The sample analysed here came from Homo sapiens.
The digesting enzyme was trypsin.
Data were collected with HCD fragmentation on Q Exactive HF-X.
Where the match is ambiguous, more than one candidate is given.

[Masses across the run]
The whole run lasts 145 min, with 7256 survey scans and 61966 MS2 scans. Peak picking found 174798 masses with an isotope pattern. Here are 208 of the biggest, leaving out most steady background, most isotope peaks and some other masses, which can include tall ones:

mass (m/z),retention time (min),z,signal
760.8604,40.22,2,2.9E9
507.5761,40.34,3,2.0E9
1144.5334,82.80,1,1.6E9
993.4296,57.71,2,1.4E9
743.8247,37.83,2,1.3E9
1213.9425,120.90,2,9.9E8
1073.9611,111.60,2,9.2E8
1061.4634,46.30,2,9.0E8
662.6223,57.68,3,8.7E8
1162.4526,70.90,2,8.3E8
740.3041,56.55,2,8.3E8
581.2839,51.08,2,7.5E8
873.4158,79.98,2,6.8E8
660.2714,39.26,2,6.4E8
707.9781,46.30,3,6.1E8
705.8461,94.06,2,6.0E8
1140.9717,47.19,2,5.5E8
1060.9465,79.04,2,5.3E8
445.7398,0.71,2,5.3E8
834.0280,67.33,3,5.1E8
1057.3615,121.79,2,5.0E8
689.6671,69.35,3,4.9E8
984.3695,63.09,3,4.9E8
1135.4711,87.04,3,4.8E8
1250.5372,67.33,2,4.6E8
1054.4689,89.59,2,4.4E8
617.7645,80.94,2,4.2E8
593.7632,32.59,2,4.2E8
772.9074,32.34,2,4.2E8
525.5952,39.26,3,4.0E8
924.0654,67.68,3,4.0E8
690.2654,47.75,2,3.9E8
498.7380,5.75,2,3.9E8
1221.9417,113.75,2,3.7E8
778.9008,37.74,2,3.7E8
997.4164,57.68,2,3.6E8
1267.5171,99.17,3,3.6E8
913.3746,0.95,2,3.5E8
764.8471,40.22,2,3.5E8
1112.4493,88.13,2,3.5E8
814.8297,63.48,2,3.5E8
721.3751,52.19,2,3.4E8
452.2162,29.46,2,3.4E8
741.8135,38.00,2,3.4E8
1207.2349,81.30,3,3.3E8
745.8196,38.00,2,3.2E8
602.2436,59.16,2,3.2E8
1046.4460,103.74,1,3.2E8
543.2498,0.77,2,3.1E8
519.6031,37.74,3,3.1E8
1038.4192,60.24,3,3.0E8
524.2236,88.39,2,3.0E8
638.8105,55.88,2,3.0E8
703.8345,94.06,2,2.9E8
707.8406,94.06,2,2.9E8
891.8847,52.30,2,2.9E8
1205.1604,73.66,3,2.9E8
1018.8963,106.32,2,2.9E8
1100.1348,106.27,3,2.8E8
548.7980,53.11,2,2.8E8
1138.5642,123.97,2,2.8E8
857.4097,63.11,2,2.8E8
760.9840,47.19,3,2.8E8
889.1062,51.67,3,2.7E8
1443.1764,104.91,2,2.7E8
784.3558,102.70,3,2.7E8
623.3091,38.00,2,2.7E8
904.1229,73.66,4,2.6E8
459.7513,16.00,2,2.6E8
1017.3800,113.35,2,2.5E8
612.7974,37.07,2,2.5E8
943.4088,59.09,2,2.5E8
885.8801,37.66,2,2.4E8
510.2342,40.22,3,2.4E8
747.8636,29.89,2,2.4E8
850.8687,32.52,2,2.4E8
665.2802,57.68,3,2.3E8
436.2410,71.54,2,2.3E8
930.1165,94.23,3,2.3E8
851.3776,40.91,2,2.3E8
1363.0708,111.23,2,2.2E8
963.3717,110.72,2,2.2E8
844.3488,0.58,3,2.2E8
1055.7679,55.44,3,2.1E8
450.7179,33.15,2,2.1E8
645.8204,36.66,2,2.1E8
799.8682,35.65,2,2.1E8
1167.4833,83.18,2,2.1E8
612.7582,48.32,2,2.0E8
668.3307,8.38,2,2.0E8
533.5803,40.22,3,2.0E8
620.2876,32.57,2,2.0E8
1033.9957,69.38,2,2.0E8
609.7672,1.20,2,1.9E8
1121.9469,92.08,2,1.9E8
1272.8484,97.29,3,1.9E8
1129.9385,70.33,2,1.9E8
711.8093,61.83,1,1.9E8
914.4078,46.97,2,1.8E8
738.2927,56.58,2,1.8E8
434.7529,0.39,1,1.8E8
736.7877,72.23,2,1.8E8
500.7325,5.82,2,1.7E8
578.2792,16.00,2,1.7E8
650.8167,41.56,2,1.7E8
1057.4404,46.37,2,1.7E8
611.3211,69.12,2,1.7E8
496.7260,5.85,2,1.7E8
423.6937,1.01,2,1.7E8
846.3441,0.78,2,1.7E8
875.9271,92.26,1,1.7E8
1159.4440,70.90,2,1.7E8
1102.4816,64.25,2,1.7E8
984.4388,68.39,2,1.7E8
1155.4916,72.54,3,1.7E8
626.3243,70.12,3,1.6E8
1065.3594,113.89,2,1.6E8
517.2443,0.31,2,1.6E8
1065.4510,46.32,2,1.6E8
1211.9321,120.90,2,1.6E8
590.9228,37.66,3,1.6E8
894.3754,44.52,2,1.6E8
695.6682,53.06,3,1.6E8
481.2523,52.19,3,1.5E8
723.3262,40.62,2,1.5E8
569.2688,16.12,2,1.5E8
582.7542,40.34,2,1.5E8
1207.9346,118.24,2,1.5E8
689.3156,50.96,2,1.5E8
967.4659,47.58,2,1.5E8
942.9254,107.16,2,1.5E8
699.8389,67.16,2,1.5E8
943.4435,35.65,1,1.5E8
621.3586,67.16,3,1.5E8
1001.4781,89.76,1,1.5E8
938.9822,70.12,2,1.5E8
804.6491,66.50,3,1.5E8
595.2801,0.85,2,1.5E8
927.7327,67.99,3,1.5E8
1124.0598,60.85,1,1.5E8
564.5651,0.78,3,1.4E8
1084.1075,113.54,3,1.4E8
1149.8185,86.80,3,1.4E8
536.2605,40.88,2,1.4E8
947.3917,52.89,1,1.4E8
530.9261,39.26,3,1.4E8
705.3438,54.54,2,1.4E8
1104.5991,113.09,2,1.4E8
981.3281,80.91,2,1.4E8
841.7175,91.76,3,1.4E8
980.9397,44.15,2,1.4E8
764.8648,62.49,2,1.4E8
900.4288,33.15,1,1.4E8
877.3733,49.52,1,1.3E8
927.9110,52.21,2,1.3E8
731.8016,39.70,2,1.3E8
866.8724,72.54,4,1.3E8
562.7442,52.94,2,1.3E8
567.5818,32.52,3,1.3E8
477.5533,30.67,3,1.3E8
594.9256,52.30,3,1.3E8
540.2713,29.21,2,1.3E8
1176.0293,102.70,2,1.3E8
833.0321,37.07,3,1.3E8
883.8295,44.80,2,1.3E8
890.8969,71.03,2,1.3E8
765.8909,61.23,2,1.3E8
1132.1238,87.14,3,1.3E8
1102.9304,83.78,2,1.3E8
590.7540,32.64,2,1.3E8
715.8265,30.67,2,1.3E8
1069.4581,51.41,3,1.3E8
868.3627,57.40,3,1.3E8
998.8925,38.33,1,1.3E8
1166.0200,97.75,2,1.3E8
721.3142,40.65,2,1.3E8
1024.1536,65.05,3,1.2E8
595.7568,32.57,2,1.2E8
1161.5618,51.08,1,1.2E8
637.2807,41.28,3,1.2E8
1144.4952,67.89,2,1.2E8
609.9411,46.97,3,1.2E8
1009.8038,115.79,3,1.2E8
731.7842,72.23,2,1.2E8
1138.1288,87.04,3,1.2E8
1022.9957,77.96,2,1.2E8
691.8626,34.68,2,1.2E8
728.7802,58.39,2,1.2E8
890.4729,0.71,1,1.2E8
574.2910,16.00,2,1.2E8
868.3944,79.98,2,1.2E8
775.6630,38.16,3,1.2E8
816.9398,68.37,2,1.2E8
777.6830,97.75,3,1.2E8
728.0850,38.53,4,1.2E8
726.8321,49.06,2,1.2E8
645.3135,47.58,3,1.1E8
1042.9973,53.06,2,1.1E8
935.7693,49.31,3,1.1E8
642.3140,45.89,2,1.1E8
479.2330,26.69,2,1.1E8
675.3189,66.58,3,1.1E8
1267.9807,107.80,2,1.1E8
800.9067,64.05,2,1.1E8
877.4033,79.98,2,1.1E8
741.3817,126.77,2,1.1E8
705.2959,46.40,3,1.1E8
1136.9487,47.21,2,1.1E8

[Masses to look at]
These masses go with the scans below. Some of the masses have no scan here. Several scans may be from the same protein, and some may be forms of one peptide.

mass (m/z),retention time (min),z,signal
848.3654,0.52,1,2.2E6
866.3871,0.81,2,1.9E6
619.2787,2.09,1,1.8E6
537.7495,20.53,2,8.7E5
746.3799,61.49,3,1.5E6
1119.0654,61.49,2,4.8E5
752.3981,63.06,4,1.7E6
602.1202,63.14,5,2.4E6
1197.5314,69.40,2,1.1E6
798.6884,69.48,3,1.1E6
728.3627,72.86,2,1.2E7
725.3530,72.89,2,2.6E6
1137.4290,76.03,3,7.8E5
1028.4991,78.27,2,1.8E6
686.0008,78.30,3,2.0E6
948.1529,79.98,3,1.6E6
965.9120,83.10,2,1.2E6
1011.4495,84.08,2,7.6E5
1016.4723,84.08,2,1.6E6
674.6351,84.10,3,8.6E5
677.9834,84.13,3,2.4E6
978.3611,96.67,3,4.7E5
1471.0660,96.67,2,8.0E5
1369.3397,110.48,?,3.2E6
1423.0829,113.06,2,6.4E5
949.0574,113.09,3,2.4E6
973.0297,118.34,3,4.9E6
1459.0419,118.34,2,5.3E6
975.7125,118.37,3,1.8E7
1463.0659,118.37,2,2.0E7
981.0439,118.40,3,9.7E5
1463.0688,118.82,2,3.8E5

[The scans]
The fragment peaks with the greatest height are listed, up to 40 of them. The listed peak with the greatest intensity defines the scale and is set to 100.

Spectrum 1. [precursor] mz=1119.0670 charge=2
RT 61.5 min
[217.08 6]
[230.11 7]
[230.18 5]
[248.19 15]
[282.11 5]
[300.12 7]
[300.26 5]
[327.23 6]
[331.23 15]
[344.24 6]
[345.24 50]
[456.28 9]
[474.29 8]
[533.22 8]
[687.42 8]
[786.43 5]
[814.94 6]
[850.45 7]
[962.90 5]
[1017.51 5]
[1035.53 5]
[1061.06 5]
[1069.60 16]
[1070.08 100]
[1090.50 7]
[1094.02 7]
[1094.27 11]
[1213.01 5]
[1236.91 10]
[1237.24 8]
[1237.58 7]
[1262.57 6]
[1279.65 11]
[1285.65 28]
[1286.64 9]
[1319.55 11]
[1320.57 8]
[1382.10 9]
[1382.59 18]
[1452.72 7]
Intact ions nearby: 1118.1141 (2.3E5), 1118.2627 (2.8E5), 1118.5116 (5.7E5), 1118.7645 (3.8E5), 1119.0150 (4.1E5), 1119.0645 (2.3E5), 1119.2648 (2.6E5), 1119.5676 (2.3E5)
Matched peaks: 687.42 (y(6)), 1285.65 (y(11)), 786.43 (y(14)^2 +PGK(+4)), 814.94 (y(15)^2 +G), 850.45 (y(16)^2 +A), 1452.72 (b(15)-H3PO4), 1070.08 (precursor-H3PO4^2)
Candidate sequences:
1. ASLS(ph)VAGPGK(+4)PQEEDQPLPAR(+6) (prob. 0.45)
2. AS(ph)LSVAGPGK(+4)PQEEDQPLPAR(+6) (prob. 0.30)
The doubt is over which residue is modified.

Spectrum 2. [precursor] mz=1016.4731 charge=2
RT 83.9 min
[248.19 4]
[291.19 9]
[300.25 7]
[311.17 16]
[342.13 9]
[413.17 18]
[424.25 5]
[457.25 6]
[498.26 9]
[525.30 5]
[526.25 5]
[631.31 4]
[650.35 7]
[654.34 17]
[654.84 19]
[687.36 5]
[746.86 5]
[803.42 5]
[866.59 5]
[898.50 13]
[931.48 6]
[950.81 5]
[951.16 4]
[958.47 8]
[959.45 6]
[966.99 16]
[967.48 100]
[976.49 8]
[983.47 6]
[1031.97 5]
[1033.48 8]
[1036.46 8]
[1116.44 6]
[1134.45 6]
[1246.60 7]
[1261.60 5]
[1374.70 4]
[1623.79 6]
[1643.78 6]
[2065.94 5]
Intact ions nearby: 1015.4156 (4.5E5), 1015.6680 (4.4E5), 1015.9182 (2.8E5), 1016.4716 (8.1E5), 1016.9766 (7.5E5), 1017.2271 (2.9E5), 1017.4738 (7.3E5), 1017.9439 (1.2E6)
Matched peaks: 311.17 (y(2) +C(cam)K(+4)), 424.25 (y(3) +L), 525.30 (y(4) +T), 898.50 (y(7) +PLY), 291.19 (b(2) +R(+6)Q), 1134.45 (b(9)), 1643.78 (y(14)-H3PO4), 1036.46 (b(9)-H3PO4), 1116.44 (b(9)-H2O), 1246.60 (b(11)-H3PO4), 1623.79 (b(14)-H3PO4), 967.48 (precursor-H3PO4^2)
Candidate sequences:
1. R(+6)QPS(ph)MSETMPLYTLC(cam)K(+4) (prob. 0.45)
2. R(+6)QPSMS(ph)ETMPLYTLC(cam)K(+4) (prob. 0.40)
The doubt is over which residue is modified.

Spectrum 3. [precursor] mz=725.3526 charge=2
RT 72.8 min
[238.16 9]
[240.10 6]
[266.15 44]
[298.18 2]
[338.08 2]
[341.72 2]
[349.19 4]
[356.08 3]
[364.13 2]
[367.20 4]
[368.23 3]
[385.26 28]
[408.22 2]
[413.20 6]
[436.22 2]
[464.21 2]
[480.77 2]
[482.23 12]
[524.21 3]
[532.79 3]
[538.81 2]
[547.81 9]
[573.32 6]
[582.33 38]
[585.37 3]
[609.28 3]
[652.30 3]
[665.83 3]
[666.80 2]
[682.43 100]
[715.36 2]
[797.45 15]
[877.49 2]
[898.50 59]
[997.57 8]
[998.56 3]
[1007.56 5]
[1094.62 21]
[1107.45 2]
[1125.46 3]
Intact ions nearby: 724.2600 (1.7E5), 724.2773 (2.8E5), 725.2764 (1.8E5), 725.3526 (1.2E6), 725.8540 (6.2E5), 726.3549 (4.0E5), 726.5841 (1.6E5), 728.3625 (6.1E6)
Matched peaks: 385.26 (y(3) +PIR), 585.37 (y(5) +SI), 682.43 (y(6) +P), 341.72 (y(6)^2), 797.45 (y(7) +D), 898.50 (y(8) +T), 997.57 (y(9) +V), 1094.62 (y(10) +P), 547.81 (y(10)^2), 356.08 (b(3) +STS(ph)), 368.23 (y(3)-NH3), 538.81 (y(10)-H2O^2), 582.33 (y(11)-H3PO4^2), 338.08 (b(3)-H2O), 298.18 (internal-PVT), 364.13 (internal-S(ph)PV), 413.20 (internal-PVTD)
Candidate sequences:
1. STS(ph)PVTDPSIPIR (prob. 0.90)
2. S(ph)TSPVTDPSIPIR (prob. 0.05)
The doubt is over which residue is modified.

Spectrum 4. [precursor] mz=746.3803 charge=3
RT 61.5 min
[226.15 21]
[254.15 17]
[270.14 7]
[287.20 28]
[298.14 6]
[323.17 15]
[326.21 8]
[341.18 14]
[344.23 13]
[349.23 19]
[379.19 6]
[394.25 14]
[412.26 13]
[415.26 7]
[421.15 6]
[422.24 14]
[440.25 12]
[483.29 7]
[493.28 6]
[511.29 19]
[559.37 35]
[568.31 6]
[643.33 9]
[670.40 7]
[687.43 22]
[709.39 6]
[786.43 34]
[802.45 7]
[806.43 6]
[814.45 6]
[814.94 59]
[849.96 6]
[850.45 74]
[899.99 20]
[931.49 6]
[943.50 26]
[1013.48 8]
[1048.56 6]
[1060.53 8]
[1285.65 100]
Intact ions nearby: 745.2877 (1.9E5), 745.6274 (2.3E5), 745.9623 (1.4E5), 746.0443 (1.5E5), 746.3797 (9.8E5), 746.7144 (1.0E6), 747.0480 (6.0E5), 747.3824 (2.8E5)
Matched peaks: 349.23 (y(3) +PAR(+6)), 559.37 (y(5) +PL), 687.43 (y(6) +Q), 802.45 (y(7) +D), 931.49 (y(8) +E), 1060.53 (y(9) +E), 1285.65 (y(11) +PQ), 643.33 (y(11)^2), 709.39 (y(12)^2 +K(+4)), 786.43 (y(14)^2 +PG), 814.94 (y(15)^2 +G), 850.45 (y(16)^2 +A), 899.99 (y(17)^2 +V), 943.50 (y(18)^2 +S), 670.40 (y(6)-NH3), 806.43 (y(15)-NH3^2), 254.15 (b(3)-H3PO4), 341.18 (b(4)-H3PO4), 421.15 (b(4)-H2O), 440.25 (b(5)-H3PO4), 511.29 (b(6)-H3PO4), 568.31 (b(7)-H3PO4), 287.20 (internal-PGK(+4)), 415.26 (internal-GK(+4)PQ)
Candidate sequences:
1. AS(ph)LSVAGPGK(+4)PQEEDQPLPAR(+6) (prob. 0.98)

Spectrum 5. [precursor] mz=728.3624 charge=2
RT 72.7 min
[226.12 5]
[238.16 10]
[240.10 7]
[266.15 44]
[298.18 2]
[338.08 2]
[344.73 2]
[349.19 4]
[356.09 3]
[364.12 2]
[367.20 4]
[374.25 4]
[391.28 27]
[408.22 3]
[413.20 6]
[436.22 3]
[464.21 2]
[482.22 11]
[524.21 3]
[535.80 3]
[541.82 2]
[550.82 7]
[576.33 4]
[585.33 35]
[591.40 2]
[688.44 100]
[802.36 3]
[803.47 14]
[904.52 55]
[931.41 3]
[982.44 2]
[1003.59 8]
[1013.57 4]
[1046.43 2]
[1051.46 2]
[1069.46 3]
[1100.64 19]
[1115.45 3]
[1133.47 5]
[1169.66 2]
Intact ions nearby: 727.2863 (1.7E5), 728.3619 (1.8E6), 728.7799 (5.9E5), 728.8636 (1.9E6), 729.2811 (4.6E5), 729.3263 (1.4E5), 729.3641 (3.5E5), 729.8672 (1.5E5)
Against scan 3, the neutral mass is about 6.02 Da heavier. Recurring here: that scan's b(3). Moved by the same mass, divided by the ion's charge: scan 3's y(3) to 391.28, y(5) to 591.40, y(6) to 688.44, y(6)^2 to 344.73, y(7) to 803.47.
Matched peaks: 391.28 (y(3) +PIR(+6)), 591.40 (y(5) +SI), 688.44 (y(6) +P), 344.73 (y(6)^2), 803.47 (y(7) +D), 904.52 (y(8) +T), 1003.59 (y(9) +V), 1100.64 (y(10) +P), 550.82 (y(10)^2), 356.09 (b(3) +STS(ph)), 374.25 (y(3)-NH3), 541.82 (y(10)-H2O^2), 1169.66 (y(11)-H3PO4), 585.33 (y(11)-H3PO4^2), 338.08 (b(3)-H2O), 298.18 (internal-PVT), 364.12 (internal-S(ph)PV), 413.20 (internal-PVTD)
Candidate sequences:
1. STS(ph)PVTDPSIPIR(+6) (prob. 0.95)

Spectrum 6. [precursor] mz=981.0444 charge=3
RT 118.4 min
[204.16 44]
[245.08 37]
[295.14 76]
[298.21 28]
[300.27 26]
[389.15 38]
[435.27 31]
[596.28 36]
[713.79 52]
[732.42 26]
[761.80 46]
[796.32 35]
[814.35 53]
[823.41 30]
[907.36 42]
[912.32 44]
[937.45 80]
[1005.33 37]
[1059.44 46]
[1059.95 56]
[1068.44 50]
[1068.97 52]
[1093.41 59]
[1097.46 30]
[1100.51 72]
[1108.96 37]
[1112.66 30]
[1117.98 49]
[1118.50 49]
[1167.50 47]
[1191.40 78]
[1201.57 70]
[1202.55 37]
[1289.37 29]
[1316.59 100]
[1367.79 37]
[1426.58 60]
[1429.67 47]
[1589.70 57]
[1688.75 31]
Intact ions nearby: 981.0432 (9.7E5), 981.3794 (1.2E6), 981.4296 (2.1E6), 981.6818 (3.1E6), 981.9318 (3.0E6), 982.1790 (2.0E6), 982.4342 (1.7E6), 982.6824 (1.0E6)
Matched peaks: 1289.37 (y(11)), 245.08 (b(2) +ED), 1097.46 (b(9)), 1426.58 (b(12) +VDD), 713.79 (b(12)^2), 1005.33 (y(9)-H3PO4), 1191.40 (y(11)-H3PO4)
Candidate sequences:
1. EDLESM(ox)DK(+4)EVDDILGEGS(ph)DDS(ph)DSEK(+4) (prob. 0.20)
2. EDLESM(ox)DK(+4)EVDDILGEGSDDS(ph)DS(ph)EK(+4) (prob. 0.20)
3. EDLESM(ox)DK(+4)EVDDILGEGS(ph)DDSDS(ph)EK(+4) (prob. 0.20)
The doubt is over which residue is modified.

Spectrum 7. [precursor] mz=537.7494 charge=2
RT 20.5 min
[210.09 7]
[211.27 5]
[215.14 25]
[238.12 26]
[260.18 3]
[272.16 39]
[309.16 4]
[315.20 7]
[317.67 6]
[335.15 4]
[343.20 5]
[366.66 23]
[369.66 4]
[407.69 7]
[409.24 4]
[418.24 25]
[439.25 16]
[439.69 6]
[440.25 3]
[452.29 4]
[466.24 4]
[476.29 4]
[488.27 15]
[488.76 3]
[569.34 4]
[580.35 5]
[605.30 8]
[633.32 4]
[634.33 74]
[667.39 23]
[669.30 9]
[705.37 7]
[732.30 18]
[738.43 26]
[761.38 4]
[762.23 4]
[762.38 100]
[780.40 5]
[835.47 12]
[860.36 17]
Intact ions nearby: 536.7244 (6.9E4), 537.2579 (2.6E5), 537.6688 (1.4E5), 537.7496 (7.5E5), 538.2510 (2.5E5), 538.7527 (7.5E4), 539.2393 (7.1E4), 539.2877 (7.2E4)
Matched peaks: 732.30 (y(6)), 366.66 (y(6)^2), 860.36 (y(8) +GA), 215.14 (b(2) +TL), 272.16 (b(3) +G), 343.20 (b(4) +A), 440.25 (b(5) +P), 466.24 (y(4)-H3PO4), 634.33 (y(6)-H3PO4), 317.67 (y(6)-H3PO4^2), 705.37 (y(7)-H3PO4), 762.38 (y(8)-H3PO4), 315.20 (a(4)), 488.76 (precursor-H3PO4^2)
Candidate sequences:
1. TLGAPAS(ph)SER(+6) (prob. 0.50)
2. TLGAPASS(ph)ER(+6) (prob. 0.50)
The doubt is over which residue is modified.

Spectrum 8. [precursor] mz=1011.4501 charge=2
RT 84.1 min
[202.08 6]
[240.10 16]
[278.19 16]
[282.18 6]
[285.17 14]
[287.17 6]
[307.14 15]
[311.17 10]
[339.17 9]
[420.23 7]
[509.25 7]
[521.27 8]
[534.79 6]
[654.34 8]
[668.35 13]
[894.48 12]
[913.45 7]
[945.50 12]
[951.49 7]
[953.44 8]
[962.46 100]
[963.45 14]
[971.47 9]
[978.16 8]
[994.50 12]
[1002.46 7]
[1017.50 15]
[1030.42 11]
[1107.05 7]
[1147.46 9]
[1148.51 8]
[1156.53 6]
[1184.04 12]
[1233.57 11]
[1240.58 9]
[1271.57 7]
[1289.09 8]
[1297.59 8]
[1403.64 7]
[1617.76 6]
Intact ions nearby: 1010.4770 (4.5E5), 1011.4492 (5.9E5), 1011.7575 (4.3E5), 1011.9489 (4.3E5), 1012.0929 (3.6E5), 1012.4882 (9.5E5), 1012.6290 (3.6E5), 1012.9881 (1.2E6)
Matched peaks: 307.14 (y(2) +C(cam)K), 420.23 (y(3) +L), 521.27 (y(4) +T), 894.48 (y(7) +PLY), 285.17 (b(2) +RQ), 1240.58 (b(11)-H3PO4), 1403.64 (b(12)-H3PO4), 1617.76 (b(14)-H3PO4), 962.46 (precursor-H3PO4^2), 1002.46 (precursor-H2O^2)
Candidate sequences:
1. RQPSMS(ph)ETMPLYTLC(cam)K (prob. 0.35)
2. RQPS(ph)MSETMPLYTLC(cam)K (prob. 0.30)
3. RQPSMSET(ph)MPLYTLC(cam)K (prob. 0.20)
The doubt is over which residue is modified.

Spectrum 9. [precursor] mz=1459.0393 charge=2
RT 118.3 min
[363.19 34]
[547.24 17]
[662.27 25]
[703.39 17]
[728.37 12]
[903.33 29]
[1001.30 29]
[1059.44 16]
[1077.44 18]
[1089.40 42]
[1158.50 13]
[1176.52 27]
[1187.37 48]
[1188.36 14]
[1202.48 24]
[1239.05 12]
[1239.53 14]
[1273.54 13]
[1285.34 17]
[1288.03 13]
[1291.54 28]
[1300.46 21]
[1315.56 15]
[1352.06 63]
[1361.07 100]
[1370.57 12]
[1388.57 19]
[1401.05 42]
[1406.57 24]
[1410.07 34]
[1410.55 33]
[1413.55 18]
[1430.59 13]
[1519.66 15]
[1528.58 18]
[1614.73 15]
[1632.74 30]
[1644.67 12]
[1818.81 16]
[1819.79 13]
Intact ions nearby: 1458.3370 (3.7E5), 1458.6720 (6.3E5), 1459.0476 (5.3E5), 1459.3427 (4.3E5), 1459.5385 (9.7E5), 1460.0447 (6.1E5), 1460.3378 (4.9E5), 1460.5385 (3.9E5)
Matched peaks: 363.19 (y(3) +SEK), 1285.34 (y(11)), 1077.44 (b(9)), 1176.52 (b(10) +V), 1291.54 (b(11) +D), 1406.57 (b(12) +D), 1519.66 (b(13) +I), 1632.74 (b(14) +L), 1818.81 (b(16) +GE), 547.24 (y(5)-H3PO4), 662.27 (y(6)-H3PO4), 1001.30 (y(9)-H3PO4), 1187.37 (y(11)-H3PO4), 1300.46 (y(12)-H3PO4), 1413.55 (y(13)-H3PO4), 1528.58 (y(14)-H3PO4), 1288.03 (y(23)-H3PO4^2), 1059.44 (b(9)-H2O), 1158.50 (b(10)-H2O), 1273.54 (b(11)-H2O), 1388.57 (b(12)-H2O), 1614.73 (b(14)-H2O), 1410.07 (precursor-H3PO4^2)
Candidate sequences:
1. EDLESMDKEVDDILGEGS(ph)DDS(ph)DSEK (prob. 0.85)

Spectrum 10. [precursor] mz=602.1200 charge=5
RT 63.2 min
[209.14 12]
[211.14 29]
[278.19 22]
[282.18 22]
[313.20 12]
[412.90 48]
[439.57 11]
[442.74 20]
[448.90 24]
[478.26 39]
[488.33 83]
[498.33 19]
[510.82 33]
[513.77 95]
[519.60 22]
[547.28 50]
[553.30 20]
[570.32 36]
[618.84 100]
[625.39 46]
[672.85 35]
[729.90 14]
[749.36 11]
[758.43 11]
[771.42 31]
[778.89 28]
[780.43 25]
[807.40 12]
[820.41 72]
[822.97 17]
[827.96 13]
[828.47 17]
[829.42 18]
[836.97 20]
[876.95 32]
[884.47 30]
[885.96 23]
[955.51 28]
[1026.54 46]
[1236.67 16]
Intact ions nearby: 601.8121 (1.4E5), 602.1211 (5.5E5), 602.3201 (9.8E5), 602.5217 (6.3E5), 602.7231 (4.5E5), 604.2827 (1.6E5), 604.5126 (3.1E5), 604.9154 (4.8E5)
Matched peaks: 278.19 (y(2) +PR(+6)), 488.33 (y(4) +PL), 625.39 (y(5) +H), 313.20 (y(5)^2), 884.47 (y(8) +GSD), 442.74 (y(8)^2), 955.51 (y(9) +A), 478.26 (y(9)^2), 1026.54 (y(10) +A), 513.77 (y(10)^2), 570.32 (y(11)^2 +L), 1236.67 (y(12) +P), 618.84 (y(12)^2), 412.90 (y(12)^3), 498.33 (b(4)), 672.85 (b(11)^2), 448.90 (b(11)^3), 778.89 (b(13)^2 +PD), 519.60 (b(13)^3), 829.42 (b(14)^2 +T), 885.96 (b(15)^2 +L), 510.82 (b(9)-H3PO4^2), 729.90 (b(13)-H3PO4^2), 780.43 (b(14)-H3PO4^2), 820.41 (b(14)-H2O^2), 836.97 (b(15)-H3PO4^2), 876.95 (b(15)-H2O^2), 209.14 (a(2)), 211.14 (internal-LP), 282.18 (internal-PLA)
Candidate sequences:
1. HVVR(+6)PPPR(+6)S(ph)PEPDTLPLAAGSDHPLPR(+6) (prob. 0.99)

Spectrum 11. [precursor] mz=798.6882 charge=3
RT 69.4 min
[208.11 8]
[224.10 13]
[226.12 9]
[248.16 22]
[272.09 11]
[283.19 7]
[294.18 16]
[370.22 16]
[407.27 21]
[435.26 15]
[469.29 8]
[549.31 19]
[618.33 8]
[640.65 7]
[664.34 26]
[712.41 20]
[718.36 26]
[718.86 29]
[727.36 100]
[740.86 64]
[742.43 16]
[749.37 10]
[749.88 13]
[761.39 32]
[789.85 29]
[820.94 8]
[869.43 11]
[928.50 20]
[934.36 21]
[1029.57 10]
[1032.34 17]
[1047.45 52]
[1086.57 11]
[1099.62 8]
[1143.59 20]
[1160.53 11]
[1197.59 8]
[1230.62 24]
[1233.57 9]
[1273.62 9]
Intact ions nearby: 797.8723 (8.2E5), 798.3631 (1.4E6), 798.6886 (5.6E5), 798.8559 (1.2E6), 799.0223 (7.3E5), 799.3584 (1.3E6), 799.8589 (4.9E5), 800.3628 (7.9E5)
Matched peaks: 549.31 (y(5)), 1197.59 (y(10)), 761.39 (y(13)^2 +PQV), 869.43 (y(15)^2 +TD), 618.33 (y(6)-H3PO4), 1099.62 (y(10)-H3PO4), 712.41 (y(13)-H3PO4^2), 272.09 (b(3)-H3PO4)
Candidate sequences:
1. DS(ph)SSSLTDPQVSYVK(+4)S(ph)PAAER(+6) (prob. 0.25)
2. DSS(ph)SSLTDPQVSYVK(+4)S(ph)PAAER(+6) (prob. 0.25)
3. DSSS(ph)SLTDPQVSYVK(+4)S(ph)PAAER(+6) (prob. 0.20)
4. DSSSS(ph)LTDPQVSYVK(+4)S(ph)PAAER(+6) (prob. 0.15)
The doubt is over which residue is modified.

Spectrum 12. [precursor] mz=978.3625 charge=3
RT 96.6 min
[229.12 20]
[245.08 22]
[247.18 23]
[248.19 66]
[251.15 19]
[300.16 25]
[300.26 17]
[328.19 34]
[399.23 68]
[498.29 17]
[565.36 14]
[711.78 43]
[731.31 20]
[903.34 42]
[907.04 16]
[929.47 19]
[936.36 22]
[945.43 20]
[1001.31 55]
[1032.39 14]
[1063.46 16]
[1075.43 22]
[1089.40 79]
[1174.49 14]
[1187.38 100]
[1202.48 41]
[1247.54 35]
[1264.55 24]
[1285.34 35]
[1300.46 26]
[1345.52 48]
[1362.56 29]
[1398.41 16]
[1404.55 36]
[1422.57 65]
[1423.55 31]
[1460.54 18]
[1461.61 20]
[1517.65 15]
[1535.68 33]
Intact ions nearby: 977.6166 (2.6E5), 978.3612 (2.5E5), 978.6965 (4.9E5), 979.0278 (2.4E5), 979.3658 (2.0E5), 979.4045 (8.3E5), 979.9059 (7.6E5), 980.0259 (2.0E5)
Matched peaks: 1285.34 (y(11)), 1398.41 (y(12) +L), 245.08 (b(2) +ED), 1422.57 (b(12)), 711.78 (b(12)^2), 1001.31 (y(9)-H3PO4), 1187.38 (y(11)-H3PO4), 1300.46 (y(12)-H3PO4), 936.36 (y(17)-H3PO4^2), 1075.43 (b(9)-H2O), 1174.49 (b(10)-H2O), 1404.55 (b(12)-H2O), 1517.65 (b(13)-H2O), 300.16 (internal-LGE), 399.23 (internal-DILG)
Candidate sequences:
1. EDLESM(ox)DKEVDDILGEGS(ph)DDSDS(ph)EK (prob. 0.35)
2. EDLESM(ox)DKEVDDILGEGS(ph)DDS(ph)DSEK (prob. 0.30)
3. EDLESM(ox)DKEVDDILGEGSDDS(ph)DS(ph)EK (prob. 0.25)
The doubt is over which residue is modified.

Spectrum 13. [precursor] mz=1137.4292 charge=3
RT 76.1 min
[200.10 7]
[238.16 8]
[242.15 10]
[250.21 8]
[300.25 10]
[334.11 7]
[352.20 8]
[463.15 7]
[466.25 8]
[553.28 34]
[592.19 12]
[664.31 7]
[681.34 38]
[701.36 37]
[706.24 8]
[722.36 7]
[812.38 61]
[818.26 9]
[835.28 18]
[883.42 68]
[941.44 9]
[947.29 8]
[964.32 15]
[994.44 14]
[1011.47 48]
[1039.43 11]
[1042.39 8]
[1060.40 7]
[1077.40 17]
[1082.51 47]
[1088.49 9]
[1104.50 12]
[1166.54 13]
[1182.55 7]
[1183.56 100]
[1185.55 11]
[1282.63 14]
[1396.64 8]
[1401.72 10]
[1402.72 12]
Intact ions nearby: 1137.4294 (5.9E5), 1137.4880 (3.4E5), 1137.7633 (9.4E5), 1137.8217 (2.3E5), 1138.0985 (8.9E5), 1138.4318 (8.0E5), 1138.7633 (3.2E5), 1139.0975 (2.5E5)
Matched peaks: 238.16 (y(2) +GR(+6)), 352.20 (y(3) +N), 466.25 (y(4) +N), 553.28 (y(5) +S), 681.34 (y(6) +Q), 812.38 (y(7) +M), 883.42 (y(8) +A), 1011.47 (y(9) +Q), 1082.51 (y(10) +A), 1183.56 (y(11) +T), 1282.63 (y(12) +V), 334.11 (b(3) +ADM(ox)), 463.15 (b(4) +E), 592.19 (b(5) +E), 706.24 (b(6) +N), 835.28 (b(7) +E), 964.32 (b(8) +E), 1077.40 (b(9) +I), 664.31 (y(6)-NH3), 994.44 (y(9)-NH3), 1166.54 (y(11)-NH3), 818.26 (b(7)-NH3), 947.29 (b(8)-NH3), 200.10 (internal-AQ)
Candidate sequences:
1. ADM(ox)EENEEISS(ph)DEEET(ph)NVTAQAMQSNNGR(+6) (prob. 0.40)
2. ADM(ox)EENEEIS(ph)S(ph)DEEETNVTAQAMQSNNGR(+6) (prob. 0.35)
3. ADM(ox)EENEEIS(ph)SDEEET(ph)NVTAQAMQSNNGR(+6) (prob. 0.25)
The doubt is over which residue is modified.

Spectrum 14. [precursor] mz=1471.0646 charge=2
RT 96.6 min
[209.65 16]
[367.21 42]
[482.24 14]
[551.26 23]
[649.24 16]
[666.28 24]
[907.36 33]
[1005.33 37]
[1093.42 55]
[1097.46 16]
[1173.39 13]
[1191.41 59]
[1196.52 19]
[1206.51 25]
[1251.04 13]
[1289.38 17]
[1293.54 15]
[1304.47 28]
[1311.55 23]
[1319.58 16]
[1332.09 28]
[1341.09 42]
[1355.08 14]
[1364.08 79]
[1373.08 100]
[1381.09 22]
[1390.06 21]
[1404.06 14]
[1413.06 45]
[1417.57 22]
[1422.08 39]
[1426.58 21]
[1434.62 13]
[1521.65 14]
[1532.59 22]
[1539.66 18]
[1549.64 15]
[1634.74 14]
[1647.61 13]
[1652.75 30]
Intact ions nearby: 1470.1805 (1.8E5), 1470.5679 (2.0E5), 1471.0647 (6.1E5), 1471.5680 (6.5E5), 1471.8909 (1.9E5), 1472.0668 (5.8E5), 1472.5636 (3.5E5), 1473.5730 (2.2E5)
Matched peaks: 367.21 (y(3) +SEK(+4)), 482.24 (y(4) +D), 649.24 (y(5) +S(ph)), 1289.38 (y(11)), 1097.46 (b(9)), 1196.52 (b(10) +V), 1311.55 (b(11) +D), 1426.58 (b(12) +D), 1539.66 (b(13) +I), 1652.75 (b(14) +L), 551.26 (y(5)-H3PO4), 666.28 (y(6)-H3PO4), 1005.33 (y(9)-H3PO4), 1191.41 (y(11)-H3PO4), 1304.47 (y(12)-H3PO4), 1417.57 (y(13)-H3PO4), 1532.59 (y(14)-H3PO4), 1647.61 (y(15)-H3PO4), 1293.54 (b(11)-H2O), 1521.65 (b(13)-H2O), 1634.74 (b(14)-H2O), 1422.08 (precursor-H3PO4^2)
Candidate sequences:
1. EDLESM(ox)DK(+4)EVDDILGEGS(ph)DDS(ph)DSEK(+4) (prob. 0.90)

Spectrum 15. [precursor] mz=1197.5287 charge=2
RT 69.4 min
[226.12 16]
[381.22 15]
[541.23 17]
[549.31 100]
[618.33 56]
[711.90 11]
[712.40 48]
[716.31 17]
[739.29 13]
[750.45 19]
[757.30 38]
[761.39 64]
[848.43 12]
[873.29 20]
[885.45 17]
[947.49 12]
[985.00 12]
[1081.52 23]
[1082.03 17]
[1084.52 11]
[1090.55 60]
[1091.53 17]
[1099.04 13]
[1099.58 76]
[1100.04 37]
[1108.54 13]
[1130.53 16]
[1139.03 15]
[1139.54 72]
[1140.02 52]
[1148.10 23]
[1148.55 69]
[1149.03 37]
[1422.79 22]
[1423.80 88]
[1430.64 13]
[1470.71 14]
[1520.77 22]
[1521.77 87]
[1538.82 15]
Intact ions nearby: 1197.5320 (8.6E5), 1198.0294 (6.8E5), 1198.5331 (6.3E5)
Matched peaks: 381.22 (y(3) +AER(+6)), 549.31 (y(5) +PA), 716.31 (y(6) +S(ph)), 848.43 (y(7) +K(+4)), 947.49 (y(8) +V), 1521.77 (y(13)), 761.39 (y(13)^2), 1140.02 (y(20)^2), 873.29 (b(8)), 618.33 (y(6)-H3PO4), 750.45 (y(7)-H3PO4), 1423.80 (y(13)-H3PO4), 712.40 (y(13)-H3PO4^2), 1538.82 (y(14)-H3PO4), 1148.55 (precursor-H3PO4^2), 226.12 (internal-PQ)
Candidate sequences:
1. DSSS(ph)SLTDPQVSYVK(+4)S(ph)PAAER(+6) (prob. 0.25)
2. DS(ph)SSSLTDPQVSYVK(+4)S(ph)PAAER(+6) (prob. 0.20)
3. DSS(ph)SSLTDPQVSYVK(+4)S(ph)PAAER(+6) (prob. 0.20)
4. DSSSS(ph)LTDPQVSYVK(+4)S(ph)PAAER(+6) (prob. 0.15)
The doubt is over which residue is modified.

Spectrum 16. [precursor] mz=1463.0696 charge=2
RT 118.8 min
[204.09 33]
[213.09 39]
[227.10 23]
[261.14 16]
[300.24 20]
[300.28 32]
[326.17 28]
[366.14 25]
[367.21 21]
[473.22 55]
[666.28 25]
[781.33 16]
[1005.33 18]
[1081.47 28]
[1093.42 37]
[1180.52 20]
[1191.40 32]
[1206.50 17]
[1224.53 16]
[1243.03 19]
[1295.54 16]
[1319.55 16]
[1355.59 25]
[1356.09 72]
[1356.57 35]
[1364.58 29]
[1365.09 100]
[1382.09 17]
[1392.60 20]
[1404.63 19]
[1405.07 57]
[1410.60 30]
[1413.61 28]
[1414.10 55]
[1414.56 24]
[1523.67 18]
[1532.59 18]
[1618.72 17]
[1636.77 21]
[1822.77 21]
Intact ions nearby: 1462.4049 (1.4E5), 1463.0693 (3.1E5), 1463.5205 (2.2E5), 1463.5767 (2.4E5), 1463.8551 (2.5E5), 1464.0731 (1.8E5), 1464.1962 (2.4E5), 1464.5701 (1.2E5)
Compared with scan 14, the neutral mass is about 15.99 Da lighter. The peaks in common include that scan's y(3). Moved by the same mass: scan 14's b(9) to 1081.47, b(10) to 1180.52, b(11) to 1295.54, b(12) to 1410.60, b(13) to 1523.67.
Matched peaks: 367.21 (y(3) +SEK(+4)), 1081.47 (b(9)), 1180.52 (b(10) +V), 1295.54 (b(11) +D), 1410.60 (b(12) +D), 1523.67 (b(13) +I), 1636.77 (b(14) +L), 666.28 (y(6)-H3PO4), 781.33 (y(7)-H3PO4), 1005.33 (y(9)-H3PO4), 1191.40 (y(11)-H3PO4), 1532.59 (y(14)-H3PO4), 1392.60 (b(12)-H2O), 1618.72 (b(14)-H2O), 1414.10 (precursor-H3PO4^2)
Candidate sequences:
1. EDLESMDK(+4)EVDDILGEGS(ph)DDS(ph)DSEK(+4) (prob. 0.90)

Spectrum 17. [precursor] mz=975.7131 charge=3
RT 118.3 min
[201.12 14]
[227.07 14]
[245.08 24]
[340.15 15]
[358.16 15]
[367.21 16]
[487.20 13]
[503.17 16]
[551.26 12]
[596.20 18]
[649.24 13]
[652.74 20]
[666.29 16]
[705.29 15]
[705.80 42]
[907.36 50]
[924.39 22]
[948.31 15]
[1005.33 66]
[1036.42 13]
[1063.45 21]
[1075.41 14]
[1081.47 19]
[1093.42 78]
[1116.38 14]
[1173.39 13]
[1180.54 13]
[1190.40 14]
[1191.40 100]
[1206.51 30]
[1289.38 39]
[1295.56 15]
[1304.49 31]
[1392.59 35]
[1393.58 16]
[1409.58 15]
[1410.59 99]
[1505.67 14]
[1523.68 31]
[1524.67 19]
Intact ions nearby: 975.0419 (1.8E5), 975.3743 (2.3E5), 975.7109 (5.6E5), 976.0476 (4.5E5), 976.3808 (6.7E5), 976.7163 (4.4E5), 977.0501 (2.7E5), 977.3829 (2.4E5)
The same neutral mass as scan 16, in a different charge state. Recurring here: scan 16's b(9), b(11), b(12), b(13) and y(3).
Matched peaks: 367.21 (y(3) +SEK(+4)), 649.24 (y(5) +S(ph)D), 1289.38 (y(11)), 245.08 (b(2) +ED), 358.16 (b(3) +L), 487.20 (b(4) +E), 1081.47 (b(9)), 1180.54 (b(10) +V), 1295.56 (b(11) +D), 1410.59 (b(12) +D), 705.80 (b(12)^2), 1523.68 (b(13) +I), 551.26 (y(5)-H3PO4), 666.29 (y(6)-H3PO4), 948.31 (y(8)-H3PO4), 1005.33 (y(9)-H3PO4), 503.17 (y(9)-H3PO4^2), 1191.40 (y(11)-H3PO4), 596.20 (y(11)-H3PO4^2), 1304.49 (y(12)-H3PO4), 652.74 (y(12)-H3PO4^2), 227.07 (b(2)-H2O), 340.15 (b(3)-H2O), 1063.45 (b(9)-H2O), 1392.59 (b(12)-H2O), 1393.58 (b(12)-NH3), 1505.67 (b(13)-H2O)
Candidate sequences:
1. EDLESMDK(+4)EVDDILGEGS(ph)DDS(ph)DSEK(+4) (prob. 0.90)
2. EDLESMDK(+4)EVDDILGEGS(ph)DDSDS(ph)EK(+4) (prob. 0.05)
The doubt is over which residue is modified.

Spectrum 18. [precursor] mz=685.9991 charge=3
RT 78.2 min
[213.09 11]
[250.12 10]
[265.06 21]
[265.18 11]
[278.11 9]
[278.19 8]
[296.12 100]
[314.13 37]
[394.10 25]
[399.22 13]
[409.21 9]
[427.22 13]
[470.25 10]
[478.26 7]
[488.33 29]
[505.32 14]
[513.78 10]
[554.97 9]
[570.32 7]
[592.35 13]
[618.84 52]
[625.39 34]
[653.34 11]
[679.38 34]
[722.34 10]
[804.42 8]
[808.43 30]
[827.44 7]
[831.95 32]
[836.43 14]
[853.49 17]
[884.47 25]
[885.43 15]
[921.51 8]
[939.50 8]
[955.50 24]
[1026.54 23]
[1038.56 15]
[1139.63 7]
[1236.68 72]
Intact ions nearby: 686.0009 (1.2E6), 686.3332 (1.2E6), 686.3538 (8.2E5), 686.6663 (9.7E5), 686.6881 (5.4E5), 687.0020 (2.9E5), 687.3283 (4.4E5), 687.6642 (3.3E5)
Compared with scan 10, this peptide measures about 950.59 Da lighter. Recurring here: scan 10's y(8), y(9), y(9)^2, y(10), y(10)^2, y(11)^2, y(12) and y(12)^2.
Matched peaks: 278.19 (y(2) +PR(+6)), 488.33 (y(4) +PL), 625.39 (y(5) +H), 827.44 (y(7) +SD), 884.47 (y(8) +G), 955.50 (y(9) +A), 478.26 (y(9)^2), 1026.54 (y(10) +A), 513.78 (y(10)^2), 1139.63 (y(11) +L), 570.32 (y(11)^2), 1236.68 (y(12) +P), 618.84 (y(12)^2), 831.95 (y(16)^2), 554.97 (y(16)^3), 265.06 (b(2) +S(ph)P), 394.10 (b(3) +E), 296.12 (b(3)-H3PO4), 722.34 (b(7)-H3PO4), 653.34 (precursor-H3PO4^3), 213.09 (internal-PD), 314.13 (internal-PDT), 427.22 (internal-PDTL)
Candidate sequences:
1. S(ph)PEPDTLPLAAGSDHPLPR(+6) (prob. 0.99)

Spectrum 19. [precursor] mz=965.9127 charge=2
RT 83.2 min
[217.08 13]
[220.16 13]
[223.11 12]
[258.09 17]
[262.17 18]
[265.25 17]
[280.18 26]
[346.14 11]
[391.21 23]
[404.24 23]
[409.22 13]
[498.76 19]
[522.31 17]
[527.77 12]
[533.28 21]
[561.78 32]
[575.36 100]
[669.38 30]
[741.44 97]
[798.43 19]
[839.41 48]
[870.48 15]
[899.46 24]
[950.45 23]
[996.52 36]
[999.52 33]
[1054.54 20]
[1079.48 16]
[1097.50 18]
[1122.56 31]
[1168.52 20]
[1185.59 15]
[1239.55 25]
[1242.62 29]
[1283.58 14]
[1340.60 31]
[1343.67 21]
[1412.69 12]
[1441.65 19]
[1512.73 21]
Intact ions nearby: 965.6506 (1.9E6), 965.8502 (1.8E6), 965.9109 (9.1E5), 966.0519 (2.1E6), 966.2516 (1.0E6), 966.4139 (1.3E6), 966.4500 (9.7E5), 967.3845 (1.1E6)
Matched peaks: 575.36 (y(5)), 839.41 (y(7) +PS(ph)), 1097.50 (y(9) +EE), 1283.58 (y(10) +W), 1340.60 (y(11) +G), 1441.65 (y(12) +T), 741.44 (y(7)-H3PO4), 870.48 (y(8)-H3PO4), 950.45 (y(8)-H2O), 999.52 (y(9)-H3PO4), 1079.48 (y(9)-H2O), 1185.59 (y(10)-H3PO4), 1242.62 (y(11)-H3PO4), 1343.67 (y(12)-H3PO4), 217.08 (internal-SE)
Candidate sequences:
1. DSSEATGWEEPS(ph)PPSIR(+6) (prob. 0.90)

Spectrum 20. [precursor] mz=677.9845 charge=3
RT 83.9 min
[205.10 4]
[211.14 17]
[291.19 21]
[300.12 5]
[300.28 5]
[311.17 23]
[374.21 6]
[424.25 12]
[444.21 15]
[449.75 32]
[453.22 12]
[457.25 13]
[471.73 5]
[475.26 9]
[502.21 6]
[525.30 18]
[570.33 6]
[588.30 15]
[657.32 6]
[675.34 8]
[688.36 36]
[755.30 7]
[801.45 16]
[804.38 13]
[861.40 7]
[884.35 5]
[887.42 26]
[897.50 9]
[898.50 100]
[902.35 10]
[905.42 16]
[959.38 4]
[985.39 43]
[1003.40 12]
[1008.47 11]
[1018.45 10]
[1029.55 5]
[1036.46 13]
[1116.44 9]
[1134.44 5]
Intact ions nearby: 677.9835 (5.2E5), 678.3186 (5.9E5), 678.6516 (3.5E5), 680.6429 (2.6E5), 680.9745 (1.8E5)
Matched peaks: 311.17 (y(2) +C(cam)K(+4)), 424.25 (y(3) +L), 525.30 (y(4) +T), 688.36 (y(5) +Y), 801.45 (y(6) +L), 898.50 (y(7) +P), 449.75 (y(7)^2), 1029.55 (y(8) +M), 291.19 (b(2) +R(+6)Q), 902.35 (b(7)), 1003.40 (b(8) +T), 502.21 (b(8)^2), 1134.44 (b(9) +M), 588.30 (b(5)-H3PO4), 675.34 (b(6)-H3PO4), 755.30 (b(6)-H2O), 804.38 (b(7)-H3PO4), 884.35 (b(7)-H2O), 905.42 (b(8)-H3PO4), 985.39 (b(8)-H2O), 453.22 (b(8)-H3PO4^2), 1036.46 (b(9)-H3PO4), 1116.44 (b(9)-H2O), 211.14 (internal-PL), 374.21 (internal-PLY), 475.26 (internal-PLYT)
Candidate sequences:
1. R(+6)QPS(ph)MSETMPLYTLC(cam)K(+4) (prob. 0.98)

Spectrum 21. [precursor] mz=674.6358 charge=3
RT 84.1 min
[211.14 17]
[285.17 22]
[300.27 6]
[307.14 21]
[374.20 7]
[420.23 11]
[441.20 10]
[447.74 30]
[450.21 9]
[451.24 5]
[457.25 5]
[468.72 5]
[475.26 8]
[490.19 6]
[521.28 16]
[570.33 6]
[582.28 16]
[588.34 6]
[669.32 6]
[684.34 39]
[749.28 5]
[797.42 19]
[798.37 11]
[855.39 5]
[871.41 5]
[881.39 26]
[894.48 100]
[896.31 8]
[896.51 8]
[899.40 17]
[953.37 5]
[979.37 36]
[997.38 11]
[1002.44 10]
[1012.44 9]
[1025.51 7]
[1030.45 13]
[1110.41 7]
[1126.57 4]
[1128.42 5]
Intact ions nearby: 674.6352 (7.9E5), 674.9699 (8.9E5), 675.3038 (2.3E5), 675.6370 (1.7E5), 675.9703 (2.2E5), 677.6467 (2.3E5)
Matched peaks: 307.14 (y(2) +C(cam)K), 420.23 (y(3) +L), 521.28 (y(4) +T), 684.34 (y(5) +Y), 797.42 (y(6) +L), 894.48 (y(7) +P), 447.74 (y(7)^2), 1025.51 (y(8) +M), 1126.57 (y(9) +T), 285.17 (b(2) +RQ), 997.38 (b(8)), 1128.42 (b(9) +M), 451.24 (b(4)-H3PO4), 582.28 (b(5)-H3PO4), 669.32 (b(6)-H3PO4), 749.28 (b(6)-H2O), 899.40 (b(8)-H3PO4), 979.37 (b(8)-H2O), 450.21 (b(8)-H3PO4^2), 490.19 (b(8)-H2O^2), 1030.45 (b(9)-H3PO4), 1110.41 (b(9)-H2O), 211.14 (internal-PL), 475.26 (internal-PLYT), 588.34 (internal-PLYTL)
Candidate sequences:
1. RQPS(ph)MSETMPLYTLC(cam)K (prob. 0.95)

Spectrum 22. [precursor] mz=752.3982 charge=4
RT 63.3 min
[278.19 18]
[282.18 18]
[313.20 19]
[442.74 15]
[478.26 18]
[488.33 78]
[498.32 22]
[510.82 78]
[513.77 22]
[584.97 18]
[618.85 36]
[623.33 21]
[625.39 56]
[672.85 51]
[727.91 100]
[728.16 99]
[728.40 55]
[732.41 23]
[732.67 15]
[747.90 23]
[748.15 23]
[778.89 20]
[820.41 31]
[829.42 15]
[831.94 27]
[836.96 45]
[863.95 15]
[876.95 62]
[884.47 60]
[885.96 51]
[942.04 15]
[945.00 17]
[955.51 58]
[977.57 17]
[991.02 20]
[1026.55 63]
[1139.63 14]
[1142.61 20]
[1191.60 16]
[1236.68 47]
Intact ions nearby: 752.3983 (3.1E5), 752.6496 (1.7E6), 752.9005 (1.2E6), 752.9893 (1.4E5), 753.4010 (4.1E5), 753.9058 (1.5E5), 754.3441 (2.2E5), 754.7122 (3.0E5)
The same neutral mass as scan 10, at another charge and at about the same time. Recurring here: that scan's y(8), y(8)^2, y(9), y(9)^2, y(10), y(10)^2, y(12) and y(12)^2.
Matched peaks: 278.19 (y(2) +PR(+6)), 488.33 (y(4) +PL), 625.39 (y(5) +H), 313.20 (y(5)^2), 884.47 (y(8) +GSD), 442.74 (y(8)^2), 955.51 (y(9) +A), 478.26 (y(9)^2), 1026.55 (y(10) +A), 513.77 (y(10)^2), 1139.63 (y(11) +L), 1236.68 (y(12) +P), 618.85 (y(12)^2), 831.94 (y(16)^2), 945.00 (y(18)^2 +PE), 498.32 (b(4)), 672.85 (b(11)^2), 778.89 (b(13)^2 +PD), 829.42 (b(14)^2 +T), 885.96 (b(15)^2 +L), 623.33 (b(16)^3 +P), 991.02 (b(17)^2 +L), 1191.60 (b(22)^2), 510.82 (b(9)-H3PO4^2), 820.41 (b(14)-H2O^2), 836.96 (b(15)-H3PO4^2), 876.95 (b(15)-H2O^2), 942.04 (b(17)-H3PO4^2), 977.57 (b(18)-H3PO4^2), 1142.61 (b(22)-H3PO4^2), 727.91 (precursor-H3PO4^4), 747.90 (precursor-H2O^4), 748.15 (precursor-NH3^4), 282.18 (internal-PLA), 728.16 (precursor-H3PO4^4 13C), 728.40 (precursor-H3PO4^4 13C2)
Candidate sequences:
1. HVVR(+6)PPPR(+6)S(ph)PEPDTLPLAAGSDHPLPR(+6) (prob. 0.99)

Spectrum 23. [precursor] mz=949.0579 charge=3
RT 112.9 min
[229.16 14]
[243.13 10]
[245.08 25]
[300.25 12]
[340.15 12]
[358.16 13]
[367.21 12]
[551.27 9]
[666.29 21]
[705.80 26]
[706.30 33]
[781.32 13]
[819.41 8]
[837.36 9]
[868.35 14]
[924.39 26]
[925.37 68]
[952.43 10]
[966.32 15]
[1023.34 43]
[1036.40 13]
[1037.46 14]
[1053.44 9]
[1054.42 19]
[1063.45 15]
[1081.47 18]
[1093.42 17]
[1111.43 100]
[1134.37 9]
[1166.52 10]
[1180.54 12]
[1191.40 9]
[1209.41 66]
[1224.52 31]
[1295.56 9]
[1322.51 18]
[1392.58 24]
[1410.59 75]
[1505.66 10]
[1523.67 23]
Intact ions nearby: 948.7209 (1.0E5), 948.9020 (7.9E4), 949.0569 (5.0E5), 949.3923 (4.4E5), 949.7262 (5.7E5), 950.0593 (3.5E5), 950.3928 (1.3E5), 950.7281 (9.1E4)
Against scan 17, this peptide measures about 79.97 Da lighter. Shared peaks include scan 17's b(3), b(9), b(10), b(11), b(12), b(12)^2, b(13) and y(3). Shifted by that mass: that scan's y(11) to 1209.41.
Matched peaks: 367.21 (y(3) +SEK(+4)), 966.32 (y(8)), 1023.34 (y(9) +G), 1209.41 (y(11) +GE), 1322.51 (y(12) +L), 245.08 (b(2) +ED), 358.16 (b(3) +L), 952.43 (b(8)), 1081.47 (b(9) +E), 1180.54 (b(10) +V), 1295.56 (b(11) +D), 1410.59 (b(12) +D), 705.80 (b(12)^2), 1523.67 (b(13) +I), 551.27 (y(5)-H3PO4), 666.29 (y(6)-H3PO4), 781.32 (y(7)-H3PO4), 868.35 (y(8)-H3PO4), 925.37 (y(9)-H3PO4), 1054.42 (y(10)-H3PO4), 1134.37 (y(10)-H2O), 1111.43 (y(11)-H3PO4), 1191.40 (y(11)-H2O), 1224.52 (y(12)-H3PO4), 340.15 (b(3)-H2O), 1063.45 (b(9)-H2O), 1392.58 (b(12)-H2O), 1505.66 (b(13)-H2O), 243.13 (internal-LE), 706.30 (b(12)^2 13C)
Candidate sequences:
1. EDLESMDK(+4)EVDDILGEGSDDS(ph)DSEK(+4) (prob. 0.90)
2. EDLESMDK(+4)EVDDILGEGSDDSDS(ph)EK(+4) (prob. 0.05)
The doubt is over which residue is modified.

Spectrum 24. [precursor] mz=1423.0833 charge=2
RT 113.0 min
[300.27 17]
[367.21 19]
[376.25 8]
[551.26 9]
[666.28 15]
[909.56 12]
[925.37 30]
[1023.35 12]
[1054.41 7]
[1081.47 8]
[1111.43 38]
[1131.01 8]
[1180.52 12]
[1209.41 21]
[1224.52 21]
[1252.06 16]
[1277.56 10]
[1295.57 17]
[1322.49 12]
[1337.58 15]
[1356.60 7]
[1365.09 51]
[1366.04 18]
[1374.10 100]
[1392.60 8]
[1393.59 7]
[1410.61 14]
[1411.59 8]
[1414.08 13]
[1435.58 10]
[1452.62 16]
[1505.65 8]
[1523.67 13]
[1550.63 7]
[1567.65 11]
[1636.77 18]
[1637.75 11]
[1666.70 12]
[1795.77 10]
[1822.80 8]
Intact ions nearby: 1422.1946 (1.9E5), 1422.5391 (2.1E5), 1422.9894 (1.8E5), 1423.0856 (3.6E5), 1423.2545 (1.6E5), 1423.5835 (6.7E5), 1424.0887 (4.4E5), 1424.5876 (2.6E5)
The same neutral mass as scan 23, at another charge and at about the same time. Shared peaks include that scan's b(10), b(11), b(12), b(13), y(3), y(9), y(11) and y(12).
Matched peaks: 367.21 (y(3) +SEK(+4)), 1023.35 (y(9)), 1209.41 (y(11) +GE), 1322.49 (y(12) +L), 1435.58 (y(13) +I), 1550.63 (y(14) +D), 1081.47 (b(9)), 1180.52 (b(10) +V), 1295.57 (b(11) +D), 1410.61 (b(12) +D), 1523.67 (b(13) +I), 1636.77 (b(14) +L), 1822.80 (b(16) +GE), 551.26 (y(5)-H3PO4), 666.28 (y(6)-H3PO4), 925.37 (y(9)-H3PO4), 1054.41 (y(10)-H3PO4), 1111.43 (y(11)-H3PO4), 1224.52 (y(12)-H3PO4), 1337.58 (y(13)-H3PO4), 1452.62 (y(14)-H3PO4), 1567.65 (y(15)-H3PO4), 1666.70 (y(16)-H3PO4), 1795.77 (y(17)-H3PO4), 1131.01 (y(21)-H3PO4^2), 1252.06 (y(23)-H3PO4^2), 1277.56 (b(11)-H2O), 1392.60 (b(12)-H2O), 1393.59 (b(12)-NH3), 1505.65 (b(13)-H2O), 1374.10 (precursor-H3PO4^2), 1414.08 (precursor-H2O^2)
Candidate sequences:
1. EDLESMDK(+4)EVDDILGEGSDDS(ph)DSEK(+4) (prob. 0.95)

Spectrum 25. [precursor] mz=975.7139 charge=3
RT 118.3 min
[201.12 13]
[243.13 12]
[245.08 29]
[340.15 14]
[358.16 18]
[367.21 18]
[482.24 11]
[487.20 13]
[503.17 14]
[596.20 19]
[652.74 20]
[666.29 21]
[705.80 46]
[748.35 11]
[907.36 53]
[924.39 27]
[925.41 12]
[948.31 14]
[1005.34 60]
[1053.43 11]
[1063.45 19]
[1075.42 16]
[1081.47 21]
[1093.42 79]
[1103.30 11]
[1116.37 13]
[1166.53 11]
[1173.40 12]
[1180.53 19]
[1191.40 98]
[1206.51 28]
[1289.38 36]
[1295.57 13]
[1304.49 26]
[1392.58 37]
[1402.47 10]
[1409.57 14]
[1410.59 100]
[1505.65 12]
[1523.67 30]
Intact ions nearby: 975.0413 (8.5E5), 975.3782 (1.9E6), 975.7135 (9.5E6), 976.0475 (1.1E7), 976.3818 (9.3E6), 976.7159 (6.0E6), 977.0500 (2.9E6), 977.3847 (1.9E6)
Same precursor as scan 17 and at about the same time. Shared peaks include scan 17's b(9), b(10), b(11), b(12), b(12)^2, b(13), y(3) and y(11).
Matched peaks: 367.21 (y(3) +SEK(+4)), 482.24 (y(4) +D), 1103.30 (y(9)), 1289.38 (y(11) +GE), 1402.47 (y(12) +L), 1053.43 (y(18)^2), 245.08 (b(2) +ED), 358.16 (b(3) +L), 487.20 (b(4) +E), 1081.47 (b(9)), 1180.53 (b(10) +V), 1295.57 (b(11) +D), 1410.59 (b(12) +D), 705.80 (b(12)^2), 1523.67 (b(13) +I), 666.29 (y(6)-H3PO4), 948.31 (y(8)-H3PO4), 1005.34 (y(9)-H3PO4), 503.17 (y(9)-H3PO4^2), 1191.40 (y(11)-H3PO4), 596.20 (y(11)-H3PO4^2), 1304.49 (y(12)-H3PO4), 652.74 (y(12)-H3PO4^2), 340.15 (b(3)-H2O), 1063.45 (b(9)-H2O), 1392.58 (b(12)-H2O), 1505.65 (b(13)-H2O), 243.13 (internal-LE)
Candidate sequences:
1. EDLESMDK(+4)EVDDILGEGS(ph)DDS(ph)DSEK(+4) (prob. 0.98)

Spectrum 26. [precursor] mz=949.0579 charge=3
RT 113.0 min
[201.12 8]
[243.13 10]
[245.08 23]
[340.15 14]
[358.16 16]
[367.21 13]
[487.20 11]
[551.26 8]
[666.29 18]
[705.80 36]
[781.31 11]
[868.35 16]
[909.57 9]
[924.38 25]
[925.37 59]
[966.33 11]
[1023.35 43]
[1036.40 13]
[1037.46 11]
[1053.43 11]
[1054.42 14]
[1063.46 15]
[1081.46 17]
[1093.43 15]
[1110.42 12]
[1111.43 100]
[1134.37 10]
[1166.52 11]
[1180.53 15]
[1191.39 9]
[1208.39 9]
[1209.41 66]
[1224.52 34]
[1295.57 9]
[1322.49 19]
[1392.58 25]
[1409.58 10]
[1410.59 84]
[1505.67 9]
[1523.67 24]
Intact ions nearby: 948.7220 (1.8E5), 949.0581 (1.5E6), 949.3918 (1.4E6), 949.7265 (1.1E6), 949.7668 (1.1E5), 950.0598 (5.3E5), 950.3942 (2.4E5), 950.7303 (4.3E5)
The same precursor as scan 23 and at about the same time. Shared peaks include scan 23's b(12), b(12)^2, b(13), y(3), y(8), y(9), y(11) and y(12).
Matched peaks: 367.21 (y(3) +SEK(+4)), 966.33 (y(8)), 1023.35 (y(9) +G), 1209.41 (y(11) +GE), 1322.49 (y(12) +L), 245.08 (b(2) +ED), 358.16 (b(3) +L), 487.20 (b(4) +E), 1081.46 (b(9)), 1180.53 (b(10) +V), 1295.57 (b(11) +D), 1410.59 (b(12) +D), 705.80 (b(12)^2), 1523.67 (b(13) +I), 551.26 (y(5)-H3PO4), 666.29 (y(6)-H3PO4), 781.31 (y(7)-H3PO4), 868.35 (y(8)-H3PO4), 925.37 (y(9)-H3PO4), 1054.42 (y(10)-H3PO4), 1134.37 (y(10)-H2O), 1111.43 (y(11)-H3PO4), 1191.39 (y(11)-H2O), 1224.52 (y(12)-H3PO4), 340.15 (b(3)-H2O), 1063.46 (b(9)-H2O), 1392.58 (b(12)-H2O), 1505.67 (b(13)-H2O), 243.13 (internal-LE)
Candidate sequences:
1. EDLESMDK(+4)EVDDILGEGSDDS(ph)DSEK(+4) (prob. 0.95)

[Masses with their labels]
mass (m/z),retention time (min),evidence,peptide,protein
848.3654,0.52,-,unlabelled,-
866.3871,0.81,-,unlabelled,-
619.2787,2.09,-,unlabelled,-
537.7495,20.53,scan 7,TLGAPAS(ph)SER(+6) (site uncertain),CTDP1
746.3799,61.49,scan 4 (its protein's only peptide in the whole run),AS(ph)LSVAGPGK(+4)PQEEDQPLPAR(+6),NEK4 (rests on one peptide)
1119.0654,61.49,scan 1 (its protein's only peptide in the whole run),ASLS(ph)VAGPGK(+4)PQEEDQPLPAR(+6) (only a guess),"NEK4, if the peptide is right (rests on one peptide)"
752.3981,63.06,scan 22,HVVR(+6)PPPR(+6)S(ph)PEPDTLPLAAGSDHPLPR(+6),FBXL19
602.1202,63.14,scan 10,HVVR(+6)PPPR(+6)S(ph)PEPDTLPLAAGSDHPLPR(+6),FBXL19
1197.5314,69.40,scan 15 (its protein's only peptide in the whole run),DSSS(ph)SLTDPQVSYVK(+4)S(ph)PAAER(+6) (site uncertain),FARP2 (rests on one peptide)
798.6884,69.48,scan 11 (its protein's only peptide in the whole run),DS(ph)SSSLTDPQVSYVK(+4)S(ph)PAAER(+6) (site uncertain),FARP2 (rests on one peptide)
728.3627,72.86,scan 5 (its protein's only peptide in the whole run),STS(ph)PVTDPSIPIR(+6),ELF4 (rests on one peptide)
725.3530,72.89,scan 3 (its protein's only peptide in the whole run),STS(ph)PVTDPSIPIR (site uncertain),ELF4 (rests on one peptide)
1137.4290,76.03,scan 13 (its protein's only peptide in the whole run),ADM(ox)EENEEISS(ph)DEEET(ph)NVTAQAMQSNNGR(+6) (site uncertain),IPO8 (rests on one peptide)
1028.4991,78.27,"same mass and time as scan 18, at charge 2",S(ph)PEPDTLPLAAGSDHPLPR(+6),FBXL19
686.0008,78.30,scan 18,S(ph)PEPDTLPLAAGSDHPLPR(+6),FBXL19
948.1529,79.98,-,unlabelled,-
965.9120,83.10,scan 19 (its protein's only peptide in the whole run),DSSEATGWEEPS(ph)PPSIR(+6),TNRC6C (rests on one peptide)
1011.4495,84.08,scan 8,RQPSMS(ph)ETMPLYTLC(cam)K (site uncertain),CTDP1
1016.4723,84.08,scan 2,R(+6)QPS(ph)MSETMPLYTLC(cam)K(+4) (site uncertain),CTDP1
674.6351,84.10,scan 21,RQPS(ph)MSETMPLYTLC(cam)K,CTDP1
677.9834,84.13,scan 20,R(+6)QPS(ph)MSETMPLYTLC(cam)K(+4),CTDP1
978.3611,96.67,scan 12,EDLESM(ox)DKEVDDILGEGS(ph)DDSDS(ph)EK (site uncertain),CTDP1
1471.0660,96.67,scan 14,EDLESM(ox)DK(+4)EVDDILGEGS(ph)DDS(ph)DSEK(+4),CTDP1
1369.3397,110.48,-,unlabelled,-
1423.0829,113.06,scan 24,EDLESMDK(+4)EVDDILGEGSDDS(ph)DSEK(+4),CTDP1
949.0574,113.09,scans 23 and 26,EDLESMDK(+4)EVDDILGEGSDDS(ph)DSEK(+4),CTDP1
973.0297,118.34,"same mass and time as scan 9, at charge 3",EDLESMDKEVDDILGEGS(ph)DDS(ph)DSEK,CTDP1
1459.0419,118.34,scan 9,EDLESMDKEVDDILGEGS(ph)DDS(ph)DSEK,CTDP1
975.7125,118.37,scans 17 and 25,EDLESMDK(+4)EVDDILGEGS(ph)DDS(ph)DSEK(+4),CTDP1
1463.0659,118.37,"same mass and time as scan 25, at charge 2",EDLESMDK(+4)EVDDILGEGS(ph)DDS(ph)DSEK(+4),CTDP1
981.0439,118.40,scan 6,EDLESM(ox)DK(+4)EVDDILGEGS(ph)DDS(ph)DSEK(+4) (only a guess),"CTDP1, if the peptide is right"
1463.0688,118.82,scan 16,EDLESMDK(+4)EVDDILGEGS(ph)DDS(ph)DSEK(+4),CTDP1

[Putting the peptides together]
- Scans 2, 7, 8, 9, 12, 14, 16, 17, 20, 21, 23, 24, 25 and 26: 3 peptides of RNA polymerase II subunit A C-terminal domain phosphatase (CTDP1, Q9Y5B0). These scans cover residues 836-876 and 898-907 of its 961 residues. Scan 6 may belong here too.
- Scans 10, 18 and 22: 2 peptides of F-box/LRR-repeat protein 19 (FBXL19, Q6PCT2). These scans cover residues 400-426 of its 694 residues.